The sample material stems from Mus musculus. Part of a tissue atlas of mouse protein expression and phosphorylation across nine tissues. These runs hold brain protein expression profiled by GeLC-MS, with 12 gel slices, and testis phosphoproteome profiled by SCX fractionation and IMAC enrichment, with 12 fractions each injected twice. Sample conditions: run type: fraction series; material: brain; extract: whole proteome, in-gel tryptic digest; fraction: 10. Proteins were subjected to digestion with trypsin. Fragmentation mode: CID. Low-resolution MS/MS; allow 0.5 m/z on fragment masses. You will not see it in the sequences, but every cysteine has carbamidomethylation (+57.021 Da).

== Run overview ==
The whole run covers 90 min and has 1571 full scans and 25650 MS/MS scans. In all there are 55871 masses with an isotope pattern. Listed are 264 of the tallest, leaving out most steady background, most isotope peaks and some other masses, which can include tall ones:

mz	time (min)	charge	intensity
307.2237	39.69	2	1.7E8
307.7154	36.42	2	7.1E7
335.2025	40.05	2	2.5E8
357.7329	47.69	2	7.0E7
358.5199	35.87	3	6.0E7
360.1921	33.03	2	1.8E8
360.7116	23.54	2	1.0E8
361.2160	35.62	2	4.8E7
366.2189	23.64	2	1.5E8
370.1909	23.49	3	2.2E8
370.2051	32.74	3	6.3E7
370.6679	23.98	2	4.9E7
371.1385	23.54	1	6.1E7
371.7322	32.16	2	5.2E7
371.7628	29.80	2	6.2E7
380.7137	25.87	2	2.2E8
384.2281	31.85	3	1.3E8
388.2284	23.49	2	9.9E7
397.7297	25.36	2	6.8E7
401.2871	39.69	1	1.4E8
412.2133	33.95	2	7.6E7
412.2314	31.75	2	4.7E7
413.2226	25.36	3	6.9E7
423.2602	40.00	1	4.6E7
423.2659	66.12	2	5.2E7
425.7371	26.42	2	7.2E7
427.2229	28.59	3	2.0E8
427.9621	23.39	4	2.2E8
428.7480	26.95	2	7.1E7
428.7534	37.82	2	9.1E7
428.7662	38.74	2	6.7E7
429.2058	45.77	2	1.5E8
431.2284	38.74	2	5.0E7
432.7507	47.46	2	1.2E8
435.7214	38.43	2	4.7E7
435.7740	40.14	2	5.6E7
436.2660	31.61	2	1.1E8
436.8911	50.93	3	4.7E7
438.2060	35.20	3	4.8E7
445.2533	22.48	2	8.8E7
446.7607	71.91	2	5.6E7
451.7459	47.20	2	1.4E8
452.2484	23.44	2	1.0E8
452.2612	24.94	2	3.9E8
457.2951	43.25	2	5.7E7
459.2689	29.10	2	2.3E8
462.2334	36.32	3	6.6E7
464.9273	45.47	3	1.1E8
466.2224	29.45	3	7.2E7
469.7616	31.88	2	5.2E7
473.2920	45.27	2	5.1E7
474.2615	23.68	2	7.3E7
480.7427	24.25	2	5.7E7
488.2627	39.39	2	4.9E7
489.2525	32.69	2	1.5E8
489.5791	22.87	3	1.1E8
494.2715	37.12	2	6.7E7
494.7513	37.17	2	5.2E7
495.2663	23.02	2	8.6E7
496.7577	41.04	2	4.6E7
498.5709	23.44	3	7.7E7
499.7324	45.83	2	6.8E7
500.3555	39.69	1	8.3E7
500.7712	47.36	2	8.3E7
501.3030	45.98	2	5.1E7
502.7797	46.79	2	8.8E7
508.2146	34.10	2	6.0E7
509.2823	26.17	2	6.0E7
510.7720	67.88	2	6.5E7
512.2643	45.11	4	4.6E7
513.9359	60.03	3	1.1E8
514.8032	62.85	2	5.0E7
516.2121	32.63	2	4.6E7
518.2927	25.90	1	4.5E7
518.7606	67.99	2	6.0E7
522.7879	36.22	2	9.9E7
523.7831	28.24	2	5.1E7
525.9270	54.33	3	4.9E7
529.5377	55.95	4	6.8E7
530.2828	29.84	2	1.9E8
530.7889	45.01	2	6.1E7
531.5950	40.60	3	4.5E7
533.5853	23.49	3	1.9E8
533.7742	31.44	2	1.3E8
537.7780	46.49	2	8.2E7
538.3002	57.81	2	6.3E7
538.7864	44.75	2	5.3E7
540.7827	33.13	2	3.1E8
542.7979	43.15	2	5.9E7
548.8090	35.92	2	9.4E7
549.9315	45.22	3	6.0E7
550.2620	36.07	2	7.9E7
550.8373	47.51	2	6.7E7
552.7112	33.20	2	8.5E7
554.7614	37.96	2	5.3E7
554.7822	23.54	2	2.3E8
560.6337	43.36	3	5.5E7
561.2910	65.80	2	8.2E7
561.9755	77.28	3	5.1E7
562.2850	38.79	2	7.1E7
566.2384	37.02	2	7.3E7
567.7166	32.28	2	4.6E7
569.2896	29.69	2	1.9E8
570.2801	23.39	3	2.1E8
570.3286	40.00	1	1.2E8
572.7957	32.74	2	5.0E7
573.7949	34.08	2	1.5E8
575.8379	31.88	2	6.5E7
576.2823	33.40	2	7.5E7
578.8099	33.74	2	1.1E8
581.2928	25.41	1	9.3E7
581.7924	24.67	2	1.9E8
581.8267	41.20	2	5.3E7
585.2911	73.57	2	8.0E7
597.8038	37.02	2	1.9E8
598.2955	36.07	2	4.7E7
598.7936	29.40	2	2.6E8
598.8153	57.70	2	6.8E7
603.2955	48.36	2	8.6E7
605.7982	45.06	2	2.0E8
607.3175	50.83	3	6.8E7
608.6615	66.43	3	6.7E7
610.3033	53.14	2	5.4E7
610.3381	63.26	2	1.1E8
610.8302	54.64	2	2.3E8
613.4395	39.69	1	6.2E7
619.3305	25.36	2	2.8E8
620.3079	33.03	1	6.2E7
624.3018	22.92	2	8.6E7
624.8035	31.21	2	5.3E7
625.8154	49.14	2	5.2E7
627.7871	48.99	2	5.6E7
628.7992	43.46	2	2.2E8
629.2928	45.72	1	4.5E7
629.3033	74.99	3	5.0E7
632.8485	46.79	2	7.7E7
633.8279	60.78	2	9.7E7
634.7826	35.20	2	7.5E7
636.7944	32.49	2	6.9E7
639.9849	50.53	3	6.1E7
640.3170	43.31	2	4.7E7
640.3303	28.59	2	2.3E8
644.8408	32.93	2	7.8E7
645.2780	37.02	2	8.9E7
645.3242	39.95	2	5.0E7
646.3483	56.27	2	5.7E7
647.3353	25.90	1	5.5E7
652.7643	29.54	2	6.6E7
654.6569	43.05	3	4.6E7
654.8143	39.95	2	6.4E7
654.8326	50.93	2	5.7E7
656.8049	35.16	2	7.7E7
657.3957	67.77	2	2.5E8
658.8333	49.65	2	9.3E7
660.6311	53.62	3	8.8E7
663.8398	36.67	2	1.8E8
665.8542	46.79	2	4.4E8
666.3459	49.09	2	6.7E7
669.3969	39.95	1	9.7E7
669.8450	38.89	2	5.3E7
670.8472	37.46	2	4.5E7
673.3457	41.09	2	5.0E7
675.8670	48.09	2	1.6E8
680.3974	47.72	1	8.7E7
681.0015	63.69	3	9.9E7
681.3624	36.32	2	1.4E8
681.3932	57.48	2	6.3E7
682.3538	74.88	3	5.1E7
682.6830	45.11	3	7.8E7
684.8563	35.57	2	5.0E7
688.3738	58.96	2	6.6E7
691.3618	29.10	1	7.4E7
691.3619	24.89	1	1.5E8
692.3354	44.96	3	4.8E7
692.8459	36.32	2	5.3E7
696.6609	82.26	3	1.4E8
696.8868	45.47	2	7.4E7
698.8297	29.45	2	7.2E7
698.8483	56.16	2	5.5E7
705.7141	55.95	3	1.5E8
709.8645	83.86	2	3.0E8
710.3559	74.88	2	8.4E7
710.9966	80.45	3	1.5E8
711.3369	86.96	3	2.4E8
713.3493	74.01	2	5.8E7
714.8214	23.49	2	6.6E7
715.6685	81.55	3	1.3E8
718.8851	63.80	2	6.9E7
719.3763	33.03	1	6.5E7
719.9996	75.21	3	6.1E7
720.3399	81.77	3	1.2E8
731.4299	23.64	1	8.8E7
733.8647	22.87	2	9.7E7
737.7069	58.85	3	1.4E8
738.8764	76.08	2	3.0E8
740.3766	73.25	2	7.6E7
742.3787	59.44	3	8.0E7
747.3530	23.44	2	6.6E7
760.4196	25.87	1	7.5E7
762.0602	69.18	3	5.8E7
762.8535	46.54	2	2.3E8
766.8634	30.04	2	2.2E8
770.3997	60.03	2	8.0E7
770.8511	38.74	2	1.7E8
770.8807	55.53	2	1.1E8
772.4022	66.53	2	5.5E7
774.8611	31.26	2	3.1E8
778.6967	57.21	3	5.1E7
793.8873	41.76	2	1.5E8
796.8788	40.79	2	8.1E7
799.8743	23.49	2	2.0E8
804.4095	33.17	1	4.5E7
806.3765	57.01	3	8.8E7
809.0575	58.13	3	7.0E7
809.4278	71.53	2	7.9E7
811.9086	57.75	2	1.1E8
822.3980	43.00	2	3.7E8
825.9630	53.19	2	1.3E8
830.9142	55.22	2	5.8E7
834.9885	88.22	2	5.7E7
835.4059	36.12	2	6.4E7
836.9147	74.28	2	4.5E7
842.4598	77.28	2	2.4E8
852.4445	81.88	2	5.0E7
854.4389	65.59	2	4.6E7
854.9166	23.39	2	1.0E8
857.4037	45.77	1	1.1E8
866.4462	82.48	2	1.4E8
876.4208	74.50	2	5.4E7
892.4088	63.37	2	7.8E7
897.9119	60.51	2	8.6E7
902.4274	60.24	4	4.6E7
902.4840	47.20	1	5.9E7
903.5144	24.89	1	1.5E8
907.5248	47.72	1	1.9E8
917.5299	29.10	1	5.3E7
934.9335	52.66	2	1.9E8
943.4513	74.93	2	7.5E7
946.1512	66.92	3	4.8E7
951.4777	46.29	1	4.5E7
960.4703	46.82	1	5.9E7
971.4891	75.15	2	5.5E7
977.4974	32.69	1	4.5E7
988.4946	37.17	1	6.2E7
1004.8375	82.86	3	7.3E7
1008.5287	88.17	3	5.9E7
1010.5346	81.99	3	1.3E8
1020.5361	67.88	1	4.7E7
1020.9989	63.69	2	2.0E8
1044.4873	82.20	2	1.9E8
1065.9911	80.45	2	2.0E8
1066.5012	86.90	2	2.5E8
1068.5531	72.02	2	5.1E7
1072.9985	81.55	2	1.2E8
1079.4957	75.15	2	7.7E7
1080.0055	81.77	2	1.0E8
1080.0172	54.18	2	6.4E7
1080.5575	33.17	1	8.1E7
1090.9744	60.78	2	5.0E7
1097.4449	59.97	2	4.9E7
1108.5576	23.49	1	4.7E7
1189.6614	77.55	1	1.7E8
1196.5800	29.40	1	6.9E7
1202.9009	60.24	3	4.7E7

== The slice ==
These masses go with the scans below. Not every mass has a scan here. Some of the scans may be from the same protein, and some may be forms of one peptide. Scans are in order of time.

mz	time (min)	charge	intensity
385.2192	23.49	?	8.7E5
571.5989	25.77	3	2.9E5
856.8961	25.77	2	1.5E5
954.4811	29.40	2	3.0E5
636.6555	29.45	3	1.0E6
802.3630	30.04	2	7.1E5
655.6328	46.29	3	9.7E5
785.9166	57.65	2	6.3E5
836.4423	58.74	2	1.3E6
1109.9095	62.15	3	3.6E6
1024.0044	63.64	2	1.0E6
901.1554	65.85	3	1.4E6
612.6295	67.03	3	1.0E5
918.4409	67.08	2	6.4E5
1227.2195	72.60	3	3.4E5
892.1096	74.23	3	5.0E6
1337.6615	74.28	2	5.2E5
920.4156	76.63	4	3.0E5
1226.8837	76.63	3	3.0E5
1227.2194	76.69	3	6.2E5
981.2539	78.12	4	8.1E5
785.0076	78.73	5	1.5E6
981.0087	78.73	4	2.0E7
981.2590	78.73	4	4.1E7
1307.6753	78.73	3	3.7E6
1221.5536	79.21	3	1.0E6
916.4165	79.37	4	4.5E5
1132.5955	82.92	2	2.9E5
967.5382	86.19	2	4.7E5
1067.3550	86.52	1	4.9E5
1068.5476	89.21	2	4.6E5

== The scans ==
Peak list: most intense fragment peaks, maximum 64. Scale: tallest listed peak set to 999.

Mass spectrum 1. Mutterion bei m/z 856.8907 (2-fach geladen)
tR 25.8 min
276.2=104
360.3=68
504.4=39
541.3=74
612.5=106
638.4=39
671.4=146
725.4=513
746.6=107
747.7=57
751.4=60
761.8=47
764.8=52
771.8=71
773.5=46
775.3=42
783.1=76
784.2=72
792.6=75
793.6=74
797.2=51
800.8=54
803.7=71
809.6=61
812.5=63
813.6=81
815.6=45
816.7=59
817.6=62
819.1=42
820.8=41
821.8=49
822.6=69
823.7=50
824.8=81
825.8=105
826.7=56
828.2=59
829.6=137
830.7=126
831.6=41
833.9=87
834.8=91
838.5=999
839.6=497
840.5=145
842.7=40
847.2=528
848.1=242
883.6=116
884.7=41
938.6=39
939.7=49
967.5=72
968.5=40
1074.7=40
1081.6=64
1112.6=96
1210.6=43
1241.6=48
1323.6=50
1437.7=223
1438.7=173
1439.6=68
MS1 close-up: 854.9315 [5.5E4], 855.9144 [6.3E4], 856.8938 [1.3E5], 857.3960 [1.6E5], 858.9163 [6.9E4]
Assigned peaks:
- y2, 276.2
- y4, 504.4
- y10-H2O++, 612.5
- y6, 746.6
- y6 iso1, 747.7
- b8-H2O, 812.5
- b8-NH3, 813.6
- y7, 883.6
- y7 iso1, 884.7
- b9, 967.5
- b9 iso1, 968.5
- b10, 1081.6
- y9, 1112.6
- y10, 1241.6
- b13, 1437.7
- b13 iso1, 1438.7
First choice: LGGEDETQHNQLDTR (probable, 90%)
From: Disintegrin and metalloproteinase domain-containing protein 22 (Adam22, Q9R1V6)

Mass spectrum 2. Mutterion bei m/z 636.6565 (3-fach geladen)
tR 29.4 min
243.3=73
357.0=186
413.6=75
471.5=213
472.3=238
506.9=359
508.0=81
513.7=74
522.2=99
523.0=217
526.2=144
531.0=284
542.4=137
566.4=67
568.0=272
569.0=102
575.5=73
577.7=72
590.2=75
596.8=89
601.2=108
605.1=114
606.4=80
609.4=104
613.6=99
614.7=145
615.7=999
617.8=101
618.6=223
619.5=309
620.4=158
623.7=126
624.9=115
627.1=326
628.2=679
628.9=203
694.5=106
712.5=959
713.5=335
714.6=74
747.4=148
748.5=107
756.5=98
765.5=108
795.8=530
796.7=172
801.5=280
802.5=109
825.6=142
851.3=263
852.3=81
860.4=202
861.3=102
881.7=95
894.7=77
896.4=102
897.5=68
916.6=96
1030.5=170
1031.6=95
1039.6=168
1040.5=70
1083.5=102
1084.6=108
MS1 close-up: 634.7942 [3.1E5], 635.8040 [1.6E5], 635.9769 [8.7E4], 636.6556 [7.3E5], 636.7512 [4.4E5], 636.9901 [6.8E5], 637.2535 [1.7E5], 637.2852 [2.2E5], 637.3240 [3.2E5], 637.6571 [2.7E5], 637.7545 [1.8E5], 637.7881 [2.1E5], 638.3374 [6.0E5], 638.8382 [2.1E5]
Assigned peaks:
- y7++, 413.6
- b8++, 471.5
- b9++, 506.9
- b10++, 542.4
- y5, 615.7
- y6-H2O, 694.5
- y6, 712.5
- y6 iso1, 713.5
- b6, 756.5
- y15++, 795.8
- y7, 825.6
- y16++, 860.4
- b16++, 881.7
- y8, 896.4
- y8 iso1, 897.5
- b10, 1083.5
First choice: [Acetyl]-M[Oxidation]EPPKDQGAALPQKPDK (secure, 99%)
From: non-specific serine/threonine protein kinase (Araf, E9Q0P8)

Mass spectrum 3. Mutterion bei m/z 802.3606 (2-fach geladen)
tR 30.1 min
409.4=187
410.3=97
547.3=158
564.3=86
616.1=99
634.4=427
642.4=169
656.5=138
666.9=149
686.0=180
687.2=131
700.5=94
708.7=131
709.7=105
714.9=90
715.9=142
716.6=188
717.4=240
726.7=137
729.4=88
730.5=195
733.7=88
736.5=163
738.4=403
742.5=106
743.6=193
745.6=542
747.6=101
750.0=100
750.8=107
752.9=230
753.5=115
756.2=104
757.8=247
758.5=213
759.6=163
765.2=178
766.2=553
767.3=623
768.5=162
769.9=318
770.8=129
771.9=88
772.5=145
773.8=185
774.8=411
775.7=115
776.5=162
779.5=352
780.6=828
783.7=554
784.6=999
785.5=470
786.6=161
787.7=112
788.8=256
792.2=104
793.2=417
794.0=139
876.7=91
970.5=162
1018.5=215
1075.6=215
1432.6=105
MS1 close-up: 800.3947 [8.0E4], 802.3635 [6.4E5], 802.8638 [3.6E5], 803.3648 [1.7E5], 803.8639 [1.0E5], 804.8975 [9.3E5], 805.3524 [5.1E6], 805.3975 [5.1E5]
Assigned peaks:
- b5, 547.3
- b6, 634.4
- y6, 742.5
- b7, 765.2
- prec-H2O++, 793.2
- y8, 970.5
First choice: ENSSESMPPQRGER (outside chance, 35%)
From: Nuclear receptor subfamily 1 group D member 2 (Nr1d2, Q60674), if the peptide is right

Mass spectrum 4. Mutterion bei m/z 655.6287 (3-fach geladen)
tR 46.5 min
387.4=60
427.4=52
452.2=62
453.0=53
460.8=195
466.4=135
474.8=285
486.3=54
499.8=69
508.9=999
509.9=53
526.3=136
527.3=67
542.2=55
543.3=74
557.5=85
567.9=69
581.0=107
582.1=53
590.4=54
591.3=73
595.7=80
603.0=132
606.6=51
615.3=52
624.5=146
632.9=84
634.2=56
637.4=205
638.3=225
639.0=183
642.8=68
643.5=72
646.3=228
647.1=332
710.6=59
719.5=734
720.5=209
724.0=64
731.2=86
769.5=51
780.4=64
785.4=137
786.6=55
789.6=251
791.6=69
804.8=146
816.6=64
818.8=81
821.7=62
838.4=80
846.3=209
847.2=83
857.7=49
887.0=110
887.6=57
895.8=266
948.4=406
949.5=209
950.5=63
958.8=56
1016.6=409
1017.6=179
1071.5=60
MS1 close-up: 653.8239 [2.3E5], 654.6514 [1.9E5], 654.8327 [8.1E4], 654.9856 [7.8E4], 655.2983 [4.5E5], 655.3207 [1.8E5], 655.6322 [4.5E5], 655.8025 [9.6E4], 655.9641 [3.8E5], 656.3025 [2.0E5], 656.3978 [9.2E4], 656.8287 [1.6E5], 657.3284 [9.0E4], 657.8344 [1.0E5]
Assigned peaks:
- y3, 387.4
- b8-H2O++, 466.4
- y4, 486.3
- y9++, 508.9
- b5, 542.2
- y5, 557.5
- y10++, 590.4
- y7 or y14-H2O++, 804.8
- b15++, 846.3
- b16-H2O++, 887.0
- y9, 1016.6
- y9 iso1, 1017.6
First choice: MAHAMN[Deamidated]EYPDSCAVLVR (uncertain, 55%); alternatively MAHAMNEYPDSCAVLVR isolated at M+1 (outside chance, 30%)
From: Methylthioribulose-1-phosphate dehydratase (Apip, Q9WVQ5)

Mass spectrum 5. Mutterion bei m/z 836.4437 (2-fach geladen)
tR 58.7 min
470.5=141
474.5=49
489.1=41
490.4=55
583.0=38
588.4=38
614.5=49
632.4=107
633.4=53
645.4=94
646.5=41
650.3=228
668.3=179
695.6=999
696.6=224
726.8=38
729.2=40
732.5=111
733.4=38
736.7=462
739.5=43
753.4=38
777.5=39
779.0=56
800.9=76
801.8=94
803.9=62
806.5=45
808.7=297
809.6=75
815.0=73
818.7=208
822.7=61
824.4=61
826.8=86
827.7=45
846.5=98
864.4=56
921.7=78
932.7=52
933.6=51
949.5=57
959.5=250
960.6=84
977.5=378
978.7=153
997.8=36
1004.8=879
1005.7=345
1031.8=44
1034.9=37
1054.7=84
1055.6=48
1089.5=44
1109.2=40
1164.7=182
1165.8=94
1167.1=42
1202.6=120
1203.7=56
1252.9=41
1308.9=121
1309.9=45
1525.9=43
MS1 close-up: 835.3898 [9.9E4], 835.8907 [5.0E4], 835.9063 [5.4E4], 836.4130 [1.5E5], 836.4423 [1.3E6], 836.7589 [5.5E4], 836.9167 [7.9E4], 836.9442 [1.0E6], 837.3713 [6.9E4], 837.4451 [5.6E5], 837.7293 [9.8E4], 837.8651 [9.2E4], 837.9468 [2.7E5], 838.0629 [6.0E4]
Assigned peaks:
- y4, 470.5
- b5-H2O, 490.4
- y10++, 583.0
- b6-H2O, 650.3
- b6, 668.3
- y6, 695.6
- y6 iso1, 696.6
- y13++, 736.7
- y7, 808.7
- y7 iso1, 809.6
- b8-H2O, 846.5
- b8, 864.4
- a9, 949.5
- b9-H2O, 959.5
- b9-H2O iso1, 960.6
- b9, 977.5
- b9 iso1, 978.7
- y9, 1004.8
- y9 iso1, 1005.7
- y10, 1164.7
- y10 iso1, 1165.8
- b11, 1202.6
- b11 iso1, 1203.7
- y12, 1308.9
- y12 iso1, 1309.9
First choice: EAYGSCPVLPQPILK (secure, 99%)
From: non-specific serine/threonine protein kinase (Araf, E9Q0P8)

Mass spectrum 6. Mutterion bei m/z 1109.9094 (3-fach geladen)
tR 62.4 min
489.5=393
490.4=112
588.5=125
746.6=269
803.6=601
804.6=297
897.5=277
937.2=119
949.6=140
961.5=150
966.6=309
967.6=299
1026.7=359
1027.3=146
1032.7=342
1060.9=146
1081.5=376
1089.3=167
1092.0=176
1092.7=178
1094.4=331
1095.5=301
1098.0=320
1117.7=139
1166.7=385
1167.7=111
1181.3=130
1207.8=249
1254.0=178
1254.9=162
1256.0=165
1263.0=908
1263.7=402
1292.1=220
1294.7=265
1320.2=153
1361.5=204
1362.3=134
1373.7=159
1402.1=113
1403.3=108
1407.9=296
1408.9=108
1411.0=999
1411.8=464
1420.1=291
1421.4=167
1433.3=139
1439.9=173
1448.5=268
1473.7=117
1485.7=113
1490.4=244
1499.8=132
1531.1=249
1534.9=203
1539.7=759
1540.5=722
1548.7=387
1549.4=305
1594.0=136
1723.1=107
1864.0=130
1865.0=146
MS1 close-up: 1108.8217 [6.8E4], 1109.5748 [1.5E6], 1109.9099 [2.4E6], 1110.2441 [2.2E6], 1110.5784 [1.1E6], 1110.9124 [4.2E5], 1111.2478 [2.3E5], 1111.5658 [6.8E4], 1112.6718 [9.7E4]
Assigned peaks:
- y5, 489.5
- y5 iso1, 490.4
- y6, 588.5
- y8, 746.6
- y9, 803.6
- y9 iso1, 804.6
- y10-NH3, 949.6
- y10, 966.6
- y21++, 1081.5
- b20++, 1117.7
- b10, 1166.7
- b10 iso1, 1167.7
- y12, 1207.8
- b22++, 1263.0
- b23++, 1292.1
- b11, 1294.7
- b24++, 1320.2
- b12, 1407.9
- b12 iso1, 1408.9
- b27-H2O++, 1439.9
- b28-H2O++, 1490.4
- y15, 1534.9
- b29++ or y29-H2O++, 1548.7
- b14, 1594.0
- b15, 1723.1
First choice: ITPTQQQQQIQLDAQ[Deamidated]AAQQLQYGGTVGTVGR (favoured, 75%)
From: Toll-interacting protein (Tollip, Q9QZ06), if the peptide is right

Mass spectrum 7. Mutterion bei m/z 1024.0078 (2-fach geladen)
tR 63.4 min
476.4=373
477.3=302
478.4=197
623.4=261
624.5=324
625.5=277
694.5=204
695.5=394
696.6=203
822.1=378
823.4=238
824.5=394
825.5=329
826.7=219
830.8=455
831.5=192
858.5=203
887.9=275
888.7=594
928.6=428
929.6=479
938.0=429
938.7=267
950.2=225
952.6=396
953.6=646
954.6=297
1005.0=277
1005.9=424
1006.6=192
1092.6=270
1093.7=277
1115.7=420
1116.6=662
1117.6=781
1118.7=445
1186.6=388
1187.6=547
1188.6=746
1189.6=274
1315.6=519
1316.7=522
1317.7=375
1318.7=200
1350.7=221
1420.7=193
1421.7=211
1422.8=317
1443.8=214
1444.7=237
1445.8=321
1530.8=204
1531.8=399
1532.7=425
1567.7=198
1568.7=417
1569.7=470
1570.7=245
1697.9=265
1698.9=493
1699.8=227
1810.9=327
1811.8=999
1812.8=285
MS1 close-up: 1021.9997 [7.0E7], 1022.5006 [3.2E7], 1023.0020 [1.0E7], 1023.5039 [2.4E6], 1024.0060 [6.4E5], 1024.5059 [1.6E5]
Assigned peaks: none made
First choice: no reliable match

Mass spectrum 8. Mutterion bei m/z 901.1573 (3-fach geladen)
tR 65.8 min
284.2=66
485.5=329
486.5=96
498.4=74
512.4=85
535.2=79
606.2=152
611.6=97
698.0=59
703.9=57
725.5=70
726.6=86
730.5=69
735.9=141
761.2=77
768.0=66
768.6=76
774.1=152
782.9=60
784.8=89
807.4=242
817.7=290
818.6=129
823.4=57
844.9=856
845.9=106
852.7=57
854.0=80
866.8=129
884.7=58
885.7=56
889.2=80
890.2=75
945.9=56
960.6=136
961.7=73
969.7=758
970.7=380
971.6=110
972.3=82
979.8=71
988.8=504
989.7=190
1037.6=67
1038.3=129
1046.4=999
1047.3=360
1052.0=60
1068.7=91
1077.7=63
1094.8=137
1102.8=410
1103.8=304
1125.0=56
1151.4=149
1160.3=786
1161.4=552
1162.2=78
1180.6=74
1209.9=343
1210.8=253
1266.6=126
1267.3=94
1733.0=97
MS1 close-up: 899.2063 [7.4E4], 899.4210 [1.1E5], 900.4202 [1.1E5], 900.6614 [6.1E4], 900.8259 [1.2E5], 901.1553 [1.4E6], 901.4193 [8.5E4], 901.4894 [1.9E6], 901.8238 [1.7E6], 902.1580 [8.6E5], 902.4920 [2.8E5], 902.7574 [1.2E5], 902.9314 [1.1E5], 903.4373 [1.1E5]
Assigned peaks:
- b3, 284.2
- y9++ or y14+++, 485.5
- b5, 498.4
- y12++, 606.2
- b6, 611.6
- y20+++, 698.0
- b7 or y6-H2O, 726.6
- y22+++, 774.1
- y15++, 784.8
- b16++, 817.7
- y24+++, 844.9
- b17++, 866.8
- b9, 884.7
- y9, 969.7
- y9 iso1, 970.7
- y19++, 988.8
- y20++, 1046.4
- y10, 1068.7
- y21++, 1102.8
- y22-H2O++ or y22-NH3++, 1151.4
- y22++, 1160.3
- y23++, 1209.9
- y24++, 1266.6
- b17, 1733.0
First choice: AVLVDLN[Deamidated]GTLHIEDAAVPGAQEALKR (uncertain, 60%)
From: Haloacid dehalogenase-like hydrolase domain-containing protein 2 (Hdhd2, Q3UGR5), if the peptide is right

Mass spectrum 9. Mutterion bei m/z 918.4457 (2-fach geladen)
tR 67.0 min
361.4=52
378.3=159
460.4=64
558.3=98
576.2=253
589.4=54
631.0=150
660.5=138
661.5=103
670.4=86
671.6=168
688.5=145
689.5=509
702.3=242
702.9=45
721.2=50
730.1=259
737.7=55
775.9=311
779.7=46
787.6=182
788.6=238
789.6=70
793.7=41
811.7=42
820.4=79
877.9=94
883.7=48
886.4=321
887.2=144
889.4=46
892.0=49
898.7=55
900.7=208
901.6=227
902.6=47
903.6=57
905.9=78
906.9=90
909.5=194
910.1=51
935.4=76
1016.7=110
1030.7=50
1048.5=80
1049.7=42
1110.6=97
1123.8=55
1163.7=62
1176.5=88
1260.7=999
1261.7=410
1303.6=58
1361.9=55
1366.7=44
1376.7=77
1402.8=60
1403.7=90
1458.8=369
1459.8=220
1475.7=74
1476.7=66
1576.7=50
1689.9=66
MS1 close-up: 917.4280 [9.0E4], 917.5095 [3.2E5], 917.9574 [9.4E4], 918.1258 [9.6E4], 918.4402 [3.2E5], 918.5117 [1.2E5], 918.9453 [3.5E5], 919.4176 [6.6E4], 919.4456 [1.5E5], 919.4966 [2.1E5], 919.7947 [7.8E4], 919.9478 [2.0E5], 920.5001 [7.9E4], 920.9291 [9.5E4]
Assigned peaks:
- y3, 361.4
- b3, 378.3
- y4, 460.4
- b5-H2O, 558.3
- b5, 576.2
- y5, 589.4
- y11++, 631.0
- y6, 660.5
- y13++, 730.1
- y14++, 787.6
- y7, 788.6
- y7 iso1, 789.6
- b7, 820.4
- y8-H2O, 883.7
- y8, 901.6
- y8 iso1, 902.6
- prec-H2O++, 909.5
- b8, 935.4
- y9, 1016.7
- b9, 1048.5
- b9 iso1, 1049.7
- y10, 1163.7
- b10, 1176.5
- y11, 1260.7
- y11 iso1, 1261.7
- y12, 1361.9
- b12, 1376.7
- y13, 1458.8
- y13 iso1, 1459.8
- b13, 1475.7
- b13 iso1, 1476.7
- b14, 1576.7
- b15, 1689.9
First choice: M[Oxidation]DDPTPFDIQAEVTLK (probable, 90%)
From: Carbonyl reductase [NADPH] 3 (Cbr3, Q8K354)

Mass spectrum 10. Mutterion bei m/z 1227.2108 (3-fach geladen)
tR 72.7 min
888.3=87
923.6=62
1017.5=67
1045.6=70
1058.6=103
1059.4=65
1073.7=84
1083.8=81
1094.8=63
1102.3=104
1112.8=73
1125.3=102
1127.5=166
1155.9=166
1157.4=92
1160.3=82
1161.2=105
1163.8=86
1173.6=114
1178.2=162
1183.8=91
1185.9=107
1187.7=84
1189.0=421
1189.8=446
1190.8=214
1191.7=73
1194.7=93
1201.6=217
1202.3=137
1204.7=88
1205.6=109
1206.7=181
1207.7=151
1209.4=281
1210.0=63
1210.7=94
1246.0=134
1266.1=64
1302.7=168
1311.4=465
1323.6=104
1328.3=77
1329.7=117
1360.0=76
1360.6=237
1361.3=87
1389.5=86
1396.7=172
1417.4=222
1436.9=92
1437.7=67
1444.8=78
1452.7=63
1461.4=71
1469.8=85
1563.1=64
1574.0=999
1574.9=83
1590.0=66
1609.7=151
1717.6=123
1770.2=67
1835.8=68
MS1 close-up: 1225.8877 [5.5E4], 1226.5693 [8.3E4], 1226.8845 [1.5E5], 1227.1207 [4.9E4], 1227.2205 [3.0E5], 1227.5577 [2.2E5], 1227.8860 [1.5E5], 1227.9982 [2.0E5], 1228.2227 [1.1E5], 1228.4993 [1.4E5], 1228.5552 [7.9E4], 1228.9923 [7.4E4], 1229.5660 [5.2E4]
Assigned peaks: none made
First choice: no confident match

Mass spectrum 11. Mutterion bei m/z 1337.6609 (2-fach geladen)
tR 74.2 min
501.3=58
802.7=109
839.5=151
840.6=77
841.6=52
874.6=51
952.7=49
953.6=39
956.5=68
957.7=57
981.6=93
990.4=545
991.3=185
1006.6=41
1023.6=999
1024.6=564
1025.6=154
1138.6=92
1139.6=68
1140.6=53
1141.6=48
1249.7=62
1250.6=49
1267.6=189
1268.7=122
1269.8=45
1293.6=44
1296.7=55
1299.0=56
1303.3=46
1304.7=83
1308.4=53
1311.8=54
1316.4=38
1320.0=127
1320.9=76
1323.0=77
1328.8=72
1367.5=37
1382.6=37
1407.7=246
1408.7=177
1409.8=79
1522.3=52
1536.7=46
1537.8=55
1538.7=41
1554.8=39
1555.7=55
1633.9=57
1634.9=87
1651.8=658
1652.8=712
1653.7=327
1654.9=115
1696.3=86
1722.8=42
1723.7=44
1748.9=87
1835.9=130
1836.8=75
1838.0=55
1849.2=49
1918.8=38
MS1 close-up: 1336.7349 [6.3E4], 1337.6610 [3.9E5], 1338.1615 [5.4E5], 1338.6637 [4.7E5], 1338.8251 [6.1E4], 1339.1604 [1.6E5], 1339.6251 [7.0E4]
Assigned peaks:
- y5, 501.3
- y8, 839.5
- y8 iso1, 840.6
- y9, 952.7
- y18++, 990.4
- y10, 1023.6
- y10 iso1, 1024.6
- y11, 1138.6
- y11 iso1, 1139.6
- y12-H2O, 1249.7
- y12, 1267.6
- y12 iso1, 1268.7
- prec-H2O++, 1328.8
- y13, 1382.6
- b12, 1407.7
- b12 iso1, 1408.7
- b13, 1536.7
- y15-NH3 or b14-NH3, 1634.9
- y15 or b14, 1651.8
- b15, 1722.8
- b15 iso1, 1723.7
- b16, 1835.9
- b16 iso1, 1836.8
First choice: SFSMQDLTLIRDEDALPLQGPDGR (probable, 90%)
From: Receptor expression-enhancing protein 2 (Reep2, Q8VCD6)

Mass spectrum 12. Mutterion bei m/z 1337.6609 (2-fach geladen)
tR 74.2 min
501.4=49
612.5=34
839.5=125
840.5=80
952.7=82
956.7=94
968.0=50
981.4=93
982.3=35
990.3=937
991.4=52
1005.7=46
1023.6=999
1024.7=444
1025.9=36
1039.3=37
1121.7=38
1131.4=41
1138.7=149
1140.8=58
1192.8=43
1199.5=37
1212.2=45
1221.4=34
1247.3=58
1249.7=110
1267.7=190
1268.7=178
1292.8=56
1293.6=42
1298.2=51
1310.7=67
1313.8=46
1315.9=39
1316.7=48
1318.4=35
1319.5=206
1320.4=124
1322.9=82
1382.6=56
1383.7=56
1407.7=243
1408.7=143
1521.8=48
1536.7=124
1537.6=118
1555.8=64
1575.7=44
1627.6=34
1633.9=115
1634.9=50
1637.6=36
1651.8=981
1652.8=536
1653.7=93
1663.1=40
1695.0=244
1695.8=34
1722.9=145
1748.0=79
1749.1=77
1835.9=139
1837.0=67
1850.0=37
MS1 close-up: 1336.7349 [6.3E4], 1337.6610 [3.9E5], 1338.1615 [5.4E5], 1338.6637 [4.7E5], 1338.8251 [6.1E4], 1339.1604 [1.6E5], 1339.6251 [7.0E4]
The same precursor as scan 11 and at about the same time. Shared peaks include that scan's b16, y5, y8, y9, y11, y12, y13 and y18++.
Assigned peaks:
- y5, 501.4
- y8, 839.5
- y8 iso1, 840.5
- y9, 952.7
- y18++, 990.3
- y10 or b9, 1023.6
- y11-NH3, 1121.7
- y11, 1138.7
- y12-H2O, 1249.7
- y12, 1267.7
- y12 iso1, 1268.7
- b11, 1292.8
- b11 iso1, 1293.6
- y13, 1382.6
- y13 iso1, 1383.7
- b12, 1407.7
- b12 iso1, 1408.7
- y14-NH3, 1521.8
- b13, 1536.7
- b13 iso1, 1537.6
- b14-H2O or y15-H2O, 1633.9
- y15 or b14, 1651.8
- b15, 1722.9
- y16-NH3, 1748.0
- y16-NH3 iso1, 1749.1
- b16, 1835.9
- b16 iso1, 1837.0
First choice: SFSMQDLTLIRDEDALPLQGPDGR (probable, 90%)
From: Receptor expression-enhancing protein 2 (Reep2, Q8VCD6)

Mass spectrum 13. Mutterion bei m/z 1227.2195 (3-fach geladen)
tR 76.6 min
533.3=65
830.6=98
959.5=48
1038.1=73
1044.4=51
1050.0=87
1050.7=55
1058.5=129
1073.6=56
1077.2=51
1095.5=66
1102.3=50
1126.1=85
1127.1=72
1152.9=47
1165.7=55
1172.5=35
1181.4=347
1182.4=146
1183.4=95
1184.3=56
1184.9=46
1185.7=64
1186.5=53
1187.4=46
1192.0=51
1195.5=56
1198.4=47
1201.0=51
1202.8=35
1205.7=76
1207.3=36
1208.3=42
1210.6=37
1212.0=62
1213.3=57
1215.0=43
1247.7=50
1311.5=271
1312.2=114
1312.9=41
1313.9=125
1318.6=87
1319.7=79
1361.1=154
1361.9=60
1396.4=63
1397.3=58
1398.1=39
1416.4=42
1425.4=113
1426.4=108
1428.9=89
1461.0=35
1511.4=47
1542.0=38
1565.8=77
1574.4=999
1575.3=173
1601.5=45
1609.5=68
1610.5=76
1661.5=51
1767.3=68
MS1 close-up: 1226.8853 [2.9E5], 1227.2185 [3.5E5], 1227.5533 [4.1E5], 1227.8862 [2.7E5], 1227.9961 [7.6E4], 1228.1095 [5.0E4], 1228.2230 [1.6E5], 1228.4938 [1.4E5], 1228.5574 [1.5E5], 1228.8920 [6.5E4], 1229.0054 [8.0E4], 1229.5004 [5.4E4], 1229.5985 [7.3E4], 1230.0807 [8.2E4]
Assigned peaks:
- b5, 533.3
- y8, 830.6
- b9, 959.5
- y19++, 1038.1
- y29+++, 1050.0
- b10, 1058.5
- y20++, 1095.5
- b20++, 1126.1
- y22++, 1181.4
- b11, 1205.7
- b22++, 1212.0
- b23++, 1247.7
- b24++ or y24++, 1311.5
- b12, 1318.6
- b12 iso1, 1319.7
- y25++, 1361.1
- b26++, 1425.4
- y29++, 1574.4
- b31++, 1661.5
- b33++, 1767.3
First choice: DADCAPEEAVM[Oxidation]IGDDCRDDVDGAQN[Deamidated]IGMLGILVK (uncertain, 45%); alternatively DADCAPEEAVM[Oxidation]IGDDCRDDVDGAQ[Deamidated]NIGMLGILVK (outside chance, 20%)
From: Haloacid dehalogenase-like hydrolase domain-containing protein 2 (Hdhd2, Q3UGR5), if the peptide is right

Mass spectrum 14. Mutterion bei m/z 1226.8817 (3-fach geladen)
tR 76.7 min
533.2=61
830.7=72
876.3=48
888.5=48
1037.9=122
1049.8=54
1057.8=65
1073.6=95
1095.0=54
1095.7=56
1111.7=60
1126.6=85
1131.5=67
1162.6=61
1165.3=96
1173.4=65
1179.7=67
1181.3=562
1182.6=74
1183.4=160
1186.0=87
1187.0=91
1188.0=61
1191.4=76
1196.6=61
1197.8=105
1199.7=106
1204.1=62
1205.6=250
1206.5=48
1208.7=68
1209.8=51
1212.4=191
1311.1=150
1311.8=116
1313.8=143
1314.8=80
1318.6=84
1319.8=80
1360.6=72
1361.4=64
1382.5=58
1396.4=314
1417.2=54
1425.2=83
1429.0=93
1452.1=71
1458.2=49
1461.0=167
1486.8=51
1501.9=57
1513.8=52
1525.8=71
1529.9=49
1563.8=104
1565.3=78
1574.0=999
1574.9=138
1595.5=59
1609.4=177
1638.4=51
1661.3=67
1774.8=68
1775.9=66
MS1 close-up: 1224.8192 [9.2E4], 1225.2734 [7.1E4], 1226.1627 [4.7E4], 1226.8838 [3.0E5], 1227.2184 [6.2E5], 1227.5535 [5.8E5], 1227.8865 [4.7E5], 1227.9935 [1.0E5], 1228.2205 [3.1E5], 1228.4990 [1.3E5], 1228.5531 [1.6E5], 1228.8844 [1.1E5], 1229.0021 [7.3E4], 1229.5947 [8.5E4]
Assigned peaks:
- b5, 533.2
- y8, 830.7
- b8, 888.5
- y19++, 1037.9
- y10, 1057.8
- y30+++, 1073.6
- y32+++, 1165.3
- y22++, 1181.3
- b21++, 1183.4
- y11, 1186.0
- b11, 1205.6
- b11 iso1, 1206.5
- b22++, 1212.4
- y24++, 1311.1
- y13, 1313.8
- y13 iso1, 1314.8
- b12, 1318.6
- b12 iso1, 1319.8
- y26++, 1396.4
- b26++, 1425.2
- y14, 1429.0
- y27++, 1461.0
- y29++, 1574.0
- y30++, 1609.4
First choice: DADCAPEEAVM[Oxidation]IGDDCRDDVDGAQNIGMLGILVK (probable, 90%)
From: Haloacid dehalogenase-like hydrolase domain-containing protein 2 (Hdhd2, Q3UGR5)

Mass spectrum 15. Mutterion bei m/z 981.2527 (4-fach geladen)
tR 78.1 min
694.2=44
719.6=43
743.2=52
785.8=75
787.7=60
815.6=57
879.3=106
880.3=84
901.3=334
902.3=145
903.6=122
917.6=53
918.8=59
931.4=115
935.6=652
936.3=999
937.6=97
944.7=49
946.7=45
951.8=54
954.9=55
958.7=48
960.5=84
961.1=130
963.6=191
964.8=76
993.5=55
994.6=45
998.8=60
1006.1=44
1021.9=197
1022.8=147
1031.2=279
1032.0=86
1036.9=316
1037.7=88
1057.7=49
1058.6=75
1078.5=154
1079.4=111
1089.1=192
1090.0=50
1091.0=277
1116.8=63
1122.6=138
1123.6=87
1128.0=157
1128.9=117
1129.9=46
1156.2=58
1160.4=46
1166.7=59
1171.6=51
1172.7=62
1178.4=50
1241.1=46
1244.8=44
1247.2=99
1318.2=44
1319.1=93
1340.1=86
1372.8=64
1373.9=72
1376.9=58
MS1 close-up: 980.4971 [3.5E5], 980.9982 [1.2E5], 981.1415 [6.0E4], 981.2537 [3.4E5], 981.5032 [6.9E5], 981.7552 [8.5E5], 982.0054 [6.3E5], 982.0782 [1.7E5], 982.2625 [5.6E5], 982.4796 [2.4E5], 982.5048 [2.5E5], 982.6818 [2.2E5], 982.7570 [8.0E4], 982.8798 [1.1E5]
Assigned peaks:
- b8, 815.6
- y23+++, 879.3
- y14++, 901.3
- y15++, 936.3
- y25+++ or b19-H2O++, 960.5
- y17++, 1021.9
- y27+++, 1036.9
- y18++, 1078.5
- y30+++, 1122.6
- y19++, 1128.0
- b11, 1172.7
- y23++, 1318.2
First choice: ALPEFTGVQTQDPNAVVIGLAPEHFHYQLLN[Deamidated]QAFR (uncertain, 40%); alternatively ALPEFTGVQTQDPNAVVIGLAPEHFHYQ[Deamidated]LLNQAFR (outside chance, 20%); alternatively ALPEFTGVQTQDPNAVVIGLAPEHFHYQLLNQ[Deamidated]AFR (outside chance, 20%)
From: Haloacid dehalogenase-like hydrolase domain-containing protein 2 (Hdhd2, Q3UGR5), if the peptide is right

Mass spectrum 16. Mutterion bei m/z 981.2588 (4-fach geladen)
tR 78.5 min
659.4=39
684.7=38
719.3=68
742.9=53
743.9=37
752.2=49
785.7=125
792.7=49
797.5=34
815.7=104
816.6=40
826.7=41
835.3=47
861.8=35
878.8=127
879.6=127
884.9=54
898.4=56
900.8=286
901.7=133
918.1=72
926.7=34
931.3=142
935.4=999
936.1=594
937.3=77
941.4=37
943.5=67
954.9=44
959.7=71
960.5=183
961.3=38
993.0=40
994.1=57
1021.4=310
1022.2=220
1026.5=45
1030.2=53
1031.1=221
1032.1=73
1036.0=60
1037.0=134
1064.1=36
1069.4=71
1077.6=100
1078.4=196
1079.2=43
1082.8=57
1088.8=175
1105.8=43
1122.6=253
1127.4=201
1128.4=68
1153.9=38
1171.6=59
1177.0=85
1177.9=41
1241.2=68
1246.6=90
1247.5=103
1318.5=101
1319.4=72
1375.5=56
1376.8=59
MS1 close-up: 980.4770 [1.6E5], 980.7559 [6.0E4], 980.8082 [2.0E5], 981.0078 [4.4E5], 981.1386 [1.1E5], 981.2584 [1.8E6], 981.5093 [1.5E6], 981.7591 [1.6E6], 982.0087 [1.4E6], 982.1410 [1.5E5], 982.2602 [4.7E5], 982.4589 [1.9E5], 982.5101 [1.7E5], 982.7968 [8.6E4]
Assigned peaks:
- b6, 659.4
- b8, 815.7
- b8 iso1, 816.6
- y15++, 936.1
- b9, 943.5
- y25+++, 960.5
- y17++ or b28+++, 1021.4
- y18++, 1077.6
- y29+++, 1088.8
- y30+++, 1122.6
- y19++, 1127.4
- y20++, 1177.0
- y33+++, 1246.6
- y23++, 1318.5
First choice: ALPEFTGVQTQDPN[Deamidated]AVVIGLAPEHFHYQLLNQAFR (outside chance, 30%); alternatively ALPEFTGVQTQDPNAVVIGLAPEHFHYQLLN[Deamidated]QAFR (outside chance, 20%); alternatively ALPEFTGVQTQDPNAVVIGLAPEHFHYQ[Deamidated]LLNQAFR (outside chance, 15%); alternatively ALPEFTGVQTQDPNAVVIGLAPEHFHYQLLNQAFR isolated at M+1 (outside chance, 10%)
From: Haloacid dehalogenase-like hydrolase domain-containing protein 2 (Hdhd2, Q3UGR5), if the peptide is right

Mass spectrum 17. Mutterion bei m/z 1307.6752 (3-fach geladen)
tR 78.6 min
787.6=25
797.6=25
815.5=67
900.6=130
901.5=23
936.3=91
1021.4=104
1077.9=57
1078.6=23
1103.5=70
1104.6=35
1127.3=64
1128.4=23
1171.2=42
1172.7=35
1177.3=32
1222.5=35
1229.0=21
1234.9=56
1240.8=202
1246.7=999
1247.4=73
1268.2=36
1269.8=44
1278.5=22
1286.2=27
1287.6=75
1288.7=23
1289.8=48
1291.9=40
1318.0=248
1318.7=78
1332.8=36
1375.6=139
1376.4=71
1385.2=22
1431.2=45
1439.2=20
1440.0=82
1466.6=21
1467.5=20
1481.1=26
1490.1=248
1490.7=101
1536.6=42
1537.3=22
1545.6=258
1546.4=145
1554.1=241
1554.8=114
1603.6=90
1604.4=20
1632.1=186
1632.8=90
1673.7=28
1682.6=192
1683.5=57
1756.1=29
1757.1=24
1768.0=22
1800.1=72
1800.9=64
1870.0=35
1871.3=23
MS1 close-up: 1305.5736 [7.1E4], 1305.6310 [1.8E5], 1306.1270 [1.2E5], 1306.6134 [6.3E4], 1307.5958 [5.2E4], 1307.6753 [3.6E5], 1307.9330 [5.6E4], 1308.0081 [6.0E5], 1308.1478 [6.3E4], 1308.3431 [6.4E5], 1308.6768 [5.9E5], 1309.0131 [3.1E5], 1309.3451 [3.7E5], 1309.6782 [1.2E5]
Assigned peaks:
- b8-H2O, 797.6
- b8, 815.5
- y14++, 900.6
- y15++, 936.3
- y17++, 1021.4
- y18++, 1077.9
- y19++, 1127.3
- b11, 1172.7
- y33+++, 1246.7
- b12, 1287.6
- b12 iso1, 1288.7
- y10, 1289.8
- y23++, 1318.0
- y24++, 1375.6
- b26++, 1385.2
- y26++, 1490.1
- y27++, 1554.1
- y28++, 1603.6
- y29++, 1632.1
- y30++, 1682.6
- b17, 1768.0
- y14, 1800.1
- y14 iso1, 1800.9
First choice: ALPEFTGVQTQDPNAVVIGLAPEHFHYQLLNQAFR (secure, 99%)
From: Haloacid dehalogenase-like hydrolase domain-containing protein 2 (Hdhd2, Q3UGR5)

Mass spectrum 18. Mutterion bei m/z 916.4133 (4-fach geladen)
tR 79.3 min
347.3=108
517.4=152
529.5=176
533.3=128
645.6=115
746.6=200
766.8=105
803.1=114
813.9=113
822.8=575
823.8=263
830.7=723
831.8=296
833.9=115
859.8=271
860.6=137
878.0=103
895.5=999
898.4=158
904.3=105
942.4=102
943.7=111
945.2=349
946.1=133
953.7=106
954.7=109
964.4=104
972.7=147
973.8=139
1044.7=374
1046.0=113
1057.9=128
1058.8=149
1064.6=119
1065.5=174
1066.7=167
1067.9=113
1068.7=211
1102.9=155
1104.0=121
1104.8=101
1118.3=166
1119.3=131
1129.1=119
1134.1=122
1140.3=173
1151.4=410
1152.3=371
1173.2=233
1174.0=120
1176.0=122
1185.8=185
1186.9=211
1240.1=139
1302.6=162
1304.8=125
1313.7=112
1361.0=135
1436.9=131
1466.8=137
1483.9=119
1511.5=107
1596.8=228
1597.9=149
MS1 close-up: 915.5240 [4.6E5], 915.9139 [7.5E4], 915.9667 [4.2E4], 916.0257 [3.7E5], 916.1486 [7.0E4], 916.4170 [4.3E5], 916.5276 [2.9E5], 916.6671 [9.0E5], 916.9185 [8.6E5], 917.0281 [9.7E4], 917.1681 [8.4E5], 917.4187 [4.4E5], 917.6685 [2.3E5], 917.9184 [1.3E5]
Relative to scan 14, this peptide measures about 16.00 Da lighter. Shared peaks include scan 14's b5, y8, y10, y11 and y13. Shifted by that mass: that scan's b12 to 1302.6.
Assigned peaks:
- y5, 529.5
- b5, 533.3
- y8, 830.7
- y8 iso1, 831.8
- y9, 943.7
- b17++, 953.7
- y29+++, 1044.7
- y10, 1057.9
- b19++, 1068.7
- b20++, 1118.3
- y11, 1185.8
- b12, 1302.6
- y13, 1313.7
- b25++, 1361.0
- b27-H2O++, 1436.9
- b28++, 1511.5
First choice: DADCAPEEAVMIGDDCRDDVDGAQNIGMLGILVK (probable, 90%)
From: Haloacid dehalogenase-like hydrolase domain-containing protein 2 (Hdhd2, Q3UGR5)

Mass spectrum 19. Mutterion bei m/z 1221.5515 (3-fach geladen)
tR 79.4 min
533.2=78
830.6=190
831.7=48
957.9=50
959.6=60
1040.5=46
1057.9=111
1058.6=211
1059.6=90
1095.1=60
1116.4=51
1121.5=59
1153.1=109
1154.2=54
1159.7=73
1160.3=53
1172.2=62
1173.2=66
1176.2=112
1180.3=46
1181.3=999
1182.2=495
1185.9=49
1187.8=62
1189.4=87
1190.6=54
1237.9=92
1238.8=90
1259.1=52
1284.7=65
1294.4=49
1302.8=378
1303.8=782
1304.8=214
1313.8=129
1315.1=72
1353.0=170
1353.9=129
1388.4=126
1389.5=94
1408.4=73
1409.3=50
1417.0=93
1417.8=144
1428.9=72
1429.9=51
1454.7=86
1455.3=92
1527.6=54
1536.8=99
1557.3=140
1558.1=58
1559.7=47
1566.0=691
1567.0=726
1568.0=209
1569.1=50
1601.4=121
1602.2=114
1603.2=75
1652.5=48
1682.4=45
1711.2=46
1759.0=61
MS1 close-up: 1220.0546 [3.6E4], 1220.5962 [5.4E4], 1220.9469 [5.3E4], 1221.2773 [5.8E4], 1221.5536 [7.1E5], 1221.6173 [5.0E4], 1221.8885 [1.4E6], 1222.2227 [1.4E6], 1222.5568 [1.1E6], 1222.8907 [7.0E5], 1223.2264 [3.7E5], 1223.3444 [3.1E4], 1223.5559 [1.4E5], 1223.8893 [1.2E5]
Same neutral mass as scan 18, at another charge and at about the same time. Shared peaks include that scan's b5, b12, y8, y10, y11 and y13.
Assigned peaks:
- b5, 533.2
- y8, 830.6
- y8 iso1, 831.7
- y18++, 957.9
- b9, 959.6
- b10-H2O, 1040.5
- y10, 1057.9
- b10, 1058.6
- b10 iso1, 1059.6
- y20++, 1095.1
- y31+++, 1121.5
- y22-H2O++, 1172.2
- y22++, 1181.3
- y11, 1185.9
- b11, 1189.4
- y23++, 1237.9
- b12-H2O, 1284.7
- b12, 1302.8
- y13, 1313.8
- y25++, 1353.0
- y26++, 1388.4
- b26-H2O++, 1408.4
- b26++, 1417.0
- y14, 1428.9
- y14 iso1, 1429.9
- y29++, 1566.0
- y30++, 1601.4
- b33++, 1759.0
First choice: DADCAPEEAVMIGDDCRDDVDGAQNIGMLGILVK (secure, 99%)
From: Haloacid dehalogenase-like hydrolase domain-containing protein 2 (Hdhd2, Q3UGR5)

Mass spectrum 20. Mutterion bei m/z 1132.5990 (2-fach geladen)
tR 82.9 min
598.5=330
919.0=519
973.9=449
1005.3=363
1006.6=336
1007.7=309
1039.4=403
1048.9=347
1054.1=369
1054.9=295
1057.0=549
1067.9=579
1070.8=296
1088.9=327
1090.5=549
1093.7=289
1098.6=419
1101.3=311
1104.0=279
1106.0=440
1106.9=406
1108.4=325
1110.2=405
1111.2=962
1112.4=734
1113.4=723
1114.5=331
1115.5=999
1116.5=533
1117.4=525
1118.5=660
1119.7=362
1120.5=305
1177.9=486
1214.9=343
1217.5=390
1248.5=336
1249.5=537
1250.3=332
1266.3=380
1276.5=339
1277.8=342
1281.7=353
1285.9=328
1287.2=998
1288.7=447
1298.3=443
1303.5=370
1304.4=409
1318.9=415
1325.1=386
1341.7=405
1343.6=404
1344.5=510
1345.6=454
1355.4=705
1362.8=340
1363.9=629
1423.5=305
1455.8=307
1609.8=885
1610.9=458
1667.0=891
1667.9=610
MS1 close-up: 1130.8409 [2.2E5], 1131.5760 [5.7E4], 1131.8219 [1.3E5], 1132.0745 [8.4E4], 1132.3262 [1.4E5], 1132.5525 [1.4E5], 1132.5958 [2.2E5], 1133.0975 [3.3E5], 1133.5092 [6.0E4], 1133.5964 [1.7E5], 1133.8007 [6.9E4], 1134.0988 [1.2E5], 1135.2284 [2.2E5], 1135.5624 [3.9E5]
Assigned peaks:
- b6, 598.5
- y13, 1455.8
- y15, 1609.8
- y15 iso1, 1610.9
- y16, 1667.0
- y16 iso1, 1667.9
First choice: KDGLALGPGPFVTALEYATDTK (probable, 90%)
From: Haloacid dehalogenase-like hydrolase domain-containing protein 2 (Hdhd2, Q3UGR5)

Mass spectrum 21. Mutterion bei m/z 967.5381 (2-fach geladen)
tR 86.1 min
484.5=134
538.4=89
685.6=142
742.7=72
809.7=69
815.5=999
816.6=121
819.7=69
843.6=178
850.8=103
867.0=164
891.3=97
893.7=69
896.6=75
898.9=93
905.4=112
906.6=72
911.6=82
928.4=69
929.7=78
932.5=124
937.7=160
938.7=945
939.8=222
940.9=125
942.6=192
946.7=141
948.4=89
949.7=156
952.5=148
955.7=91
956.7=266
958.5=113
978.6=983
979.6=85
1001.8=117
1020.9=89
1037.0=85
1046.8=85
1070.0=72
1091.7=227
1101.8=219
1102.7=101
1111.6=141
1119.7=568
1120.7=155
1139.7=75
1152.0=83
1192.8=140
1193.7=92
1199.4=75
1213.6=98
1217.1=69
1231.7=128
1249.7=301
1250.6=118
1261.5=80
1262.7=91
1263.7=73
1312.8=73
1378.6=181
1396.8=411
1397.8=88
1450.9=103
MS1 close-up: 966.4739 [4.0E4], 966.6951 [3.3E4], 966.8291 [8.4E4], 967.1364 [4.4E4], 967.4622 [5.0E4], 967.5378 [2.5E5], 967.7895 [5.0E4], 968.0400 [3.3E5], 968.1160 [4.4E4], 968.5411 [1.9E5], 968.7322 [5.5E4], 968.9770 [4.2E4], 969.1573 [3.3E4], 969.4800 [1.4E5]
Assigned peaks:
- y4, 484.5
- b6, 685.6
- b7, 742.7
- y7, 815.5
- y7 iso1, 816.6
- b8, 843.6
- b9-H2O, 938.7
- b9-H2O iso1, 939.8
- b9, 956.7
- y8, 978.6
- y8 iso1, 979.6
- y9, 1091.7
- b10-H2O, 1101.8
- b10-H2O iso1, 1102.7
- b10, 1119.7
- b10 iso1, 1120.7
- y10, 1192.8
- y10 iso1, 1193.7
- y11-H2O, 1231.7
- y11, 1249.7
- y11 iso1, 1250.6
- y12, 1396.8
- y12 iso1, 1397.8
- b13, 1450.9
First choice: LVVLIFGTLYPAYSSYK (secure, 99%)
From: Receptor expression-enhancing protein 2 (Reep2, Q8VCD6)

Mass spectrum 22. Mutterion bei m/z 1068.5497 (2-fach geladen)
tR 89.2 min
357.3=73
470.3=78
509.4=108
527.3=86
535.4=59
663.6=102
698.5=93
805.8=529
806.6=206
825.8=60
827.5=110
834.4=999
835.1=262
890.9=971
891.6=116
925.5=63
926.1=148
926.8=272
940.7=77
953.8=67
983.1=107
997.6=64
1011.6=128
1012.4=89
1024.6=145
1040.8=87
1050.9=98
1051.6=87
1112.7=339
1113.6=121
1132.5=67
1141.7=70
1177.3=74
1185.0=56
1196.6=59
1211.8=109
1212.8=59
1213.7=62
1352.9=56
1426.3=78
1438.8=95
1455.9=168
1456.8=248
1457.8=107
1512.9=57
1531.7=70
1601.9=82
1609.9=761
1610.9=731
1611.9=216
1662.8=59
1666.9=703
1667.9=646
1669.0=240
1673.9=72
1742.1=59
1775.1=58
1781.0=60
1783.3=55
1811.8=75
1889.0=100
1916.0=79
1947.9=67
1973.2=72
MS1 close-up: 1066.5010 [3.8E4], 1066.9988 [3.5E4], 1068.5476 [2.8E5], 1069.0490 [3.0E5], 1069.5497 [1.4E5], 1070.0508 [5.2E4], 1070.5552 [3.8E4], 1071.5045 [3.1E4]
Against scan 20, this peptide measures about 128.10 Da lighter. Shared peaks include scan 20's y13, y15 and y16. Shifted by that mass: scan 20's b6 to 470.3 (b5 here).
Assigned peaks:
- b4, 357.3
- b5, 470.3
- b6-H2O, 509.4
- b6, 527.3
- y5, 535.4
- b8-H2O, 663.6
- y6, 698.5
- y15++, 805.8
- y7, 827.5
- y16++, 834.4
- y17++, 890.9
- b10, 925.5
- y18++, 926.1
- y8, 940.7
- y9, 1011.6
- y9 iso1, 1012.4
- b11, 1024.6
- y10, 1112.7
- y10 iso1, 1113.6
- b13, 1196.6
- y11, 1211.8
- y11 iso1, 1212.8
- b15, 1438.8
- y13, 1455.9
- y14, 1512.9
- b16, 1601.9
- y15, 1609.9
- y15 iso1, 1610.9
- y16, 1666.9
- y16 iso1, 1667.9
- b19, 1889.0
First choice: DGLALGPGPFVTALEYATDTK (secure, 99%)
From: Haloacid dehalogenase-like hydrolase domain-containing protein 2 (Hdhd2, Q3UGR5)

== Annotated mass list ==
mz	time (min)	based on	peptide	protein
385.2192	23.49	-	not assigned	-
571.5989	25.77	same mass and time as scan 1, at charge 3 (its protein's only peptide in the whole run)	LGGEDETQHNQLDTR	Adam22 (rests on one peptide)
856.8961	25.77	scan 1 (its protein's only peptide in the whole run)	LGGEDETQHNQLDTR	Adam22 (rests on one peptide)
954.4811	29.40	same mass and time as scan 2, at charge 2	[Acetyl]-M[Oxidation]EPPKDQGAALPQKPDK	Araf
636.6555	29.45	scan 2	[Acetyl]-M[Oxidation]EPPKDQGAALPQKPDK	Araf
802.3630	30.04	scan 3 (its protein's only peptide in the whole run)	ENSSESMPPQRGER (only a guess)	Nr1d2, if the peptide is right (rests on one peptide)
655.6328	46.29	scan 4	MAHAMN[Deamidated]EYPDSCAVLVR (uncertain)	Apip
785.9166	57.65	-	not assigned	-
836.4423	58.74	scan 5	EAYGSCPVLPQPILK	Araf
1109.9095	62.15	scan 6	ITPTQQQQQIQLDAQ[Deamidated]AAQQLQYGGTVGTVGR (uncertain)	Tollip, if the peptide is right
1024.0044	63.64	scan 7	not assigned	-
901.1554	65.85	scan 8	AVLVDLN[Deamidated]GTLHIEDAAVPGAQEALKR (uncertain)	Hdhd2, if the peptide is right
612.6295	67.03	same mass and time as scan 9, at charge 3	M[Oxidation]DDPTPFDIQAEVTLK	Cbr3
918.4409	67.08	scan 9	M[Oxidation]DDPTPFDIQAEVTLK	Cbr3
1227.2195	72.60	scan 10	not assigned	-
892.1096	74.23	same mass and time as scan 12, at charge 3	SFSMQDLTLIRDEDALPLQGPDGR	Reep2
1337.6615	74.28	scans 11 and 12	SFSMQDLTLIRDEDALPLQGPDGR	Reep2
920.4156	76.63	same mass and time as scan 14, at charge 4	DADCAPEEAVM[Oxidation]IGDDCRDDVDGAQNIGMLGILVK	Hdhd2
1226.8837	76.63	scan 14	DADCAPEEAVM[Oxidation]IGDDCRDDVDGAQNIGMLGILVK	Hdhd2
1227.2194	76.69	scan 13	DADCAPEEAVM[Oxidation]IGDDCRDDVDGAQN[Deamidated]IGMLGILVK (only a guess)	Hdhd2, if the peptide is right
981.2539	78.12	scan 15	ALPEFTGVQTQDPNAVVIGLAPEHFHYQLLN[Deamidated]QAFR (only a guess)	Hdhd2, if the peptide is right
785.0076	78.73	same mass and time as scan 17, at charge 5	ALPEFTGVQTQDPNAVVIGLAPEHFHYQLLNQAFR	Hdhd2
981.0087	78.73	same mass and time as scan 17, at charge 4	ALPEFTGVQTQDPNAVVIGLAPEHFHYQLLNQAFR	Hdhd2
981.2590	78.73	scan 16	ALPEFTGVQTQDPN[Deamidated]AVVIGLAPEHFHYQLLNQAFR (only a guess)	Hdhd2, if the peptide is right
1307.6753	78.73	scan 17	ALPEFTGVQTQDPNAVVIGLAPEHFHYQLLNQAFR	Hdhd2
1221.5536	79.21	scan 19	DADCAPEEAVMIGDDCRDDVDGAQNIGMLGILVK	Hdhd2
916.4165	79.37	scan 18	DADCAPEEAVMIGDDCRDDVDGAQNIGMLGILVK	Hdhd2
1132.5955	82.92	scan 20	KDGLALGPGPFVTALEYATDTK	Hdhd2
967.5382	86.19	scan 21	LVVLIFGTLYPAYSSYK	Reep2
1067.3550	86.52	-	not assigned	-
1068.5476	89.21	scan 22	DGLALGPGPFVTALEYATDTK	Hdhd2

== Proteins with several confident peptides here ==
- Scans 2 and 5: 2 peptides of non-specific serine/threonine protein kinase (Araf, E9Q0P8). These scans cover residues 1-32 of its 419 residues.
- Scans 11, 12 and 21: 2 peptides of Receptor expression-enhancing protein 2 (Reep2, Q8VCD6). These scans cover residues 9-25 and 150-173 of its 254 residues.
- Scans 14, 17, 18, 19, 20 and 22: 4 peptides of Haloacid dehalogenase-like hydrolase domain-containing protein 2 (Hdhd2, Q3UGR5). These scans cover residues 98-132, 152-173 and 191-224 of its 259 residues. Scans 8, 13, 15 and 16 may belong here too.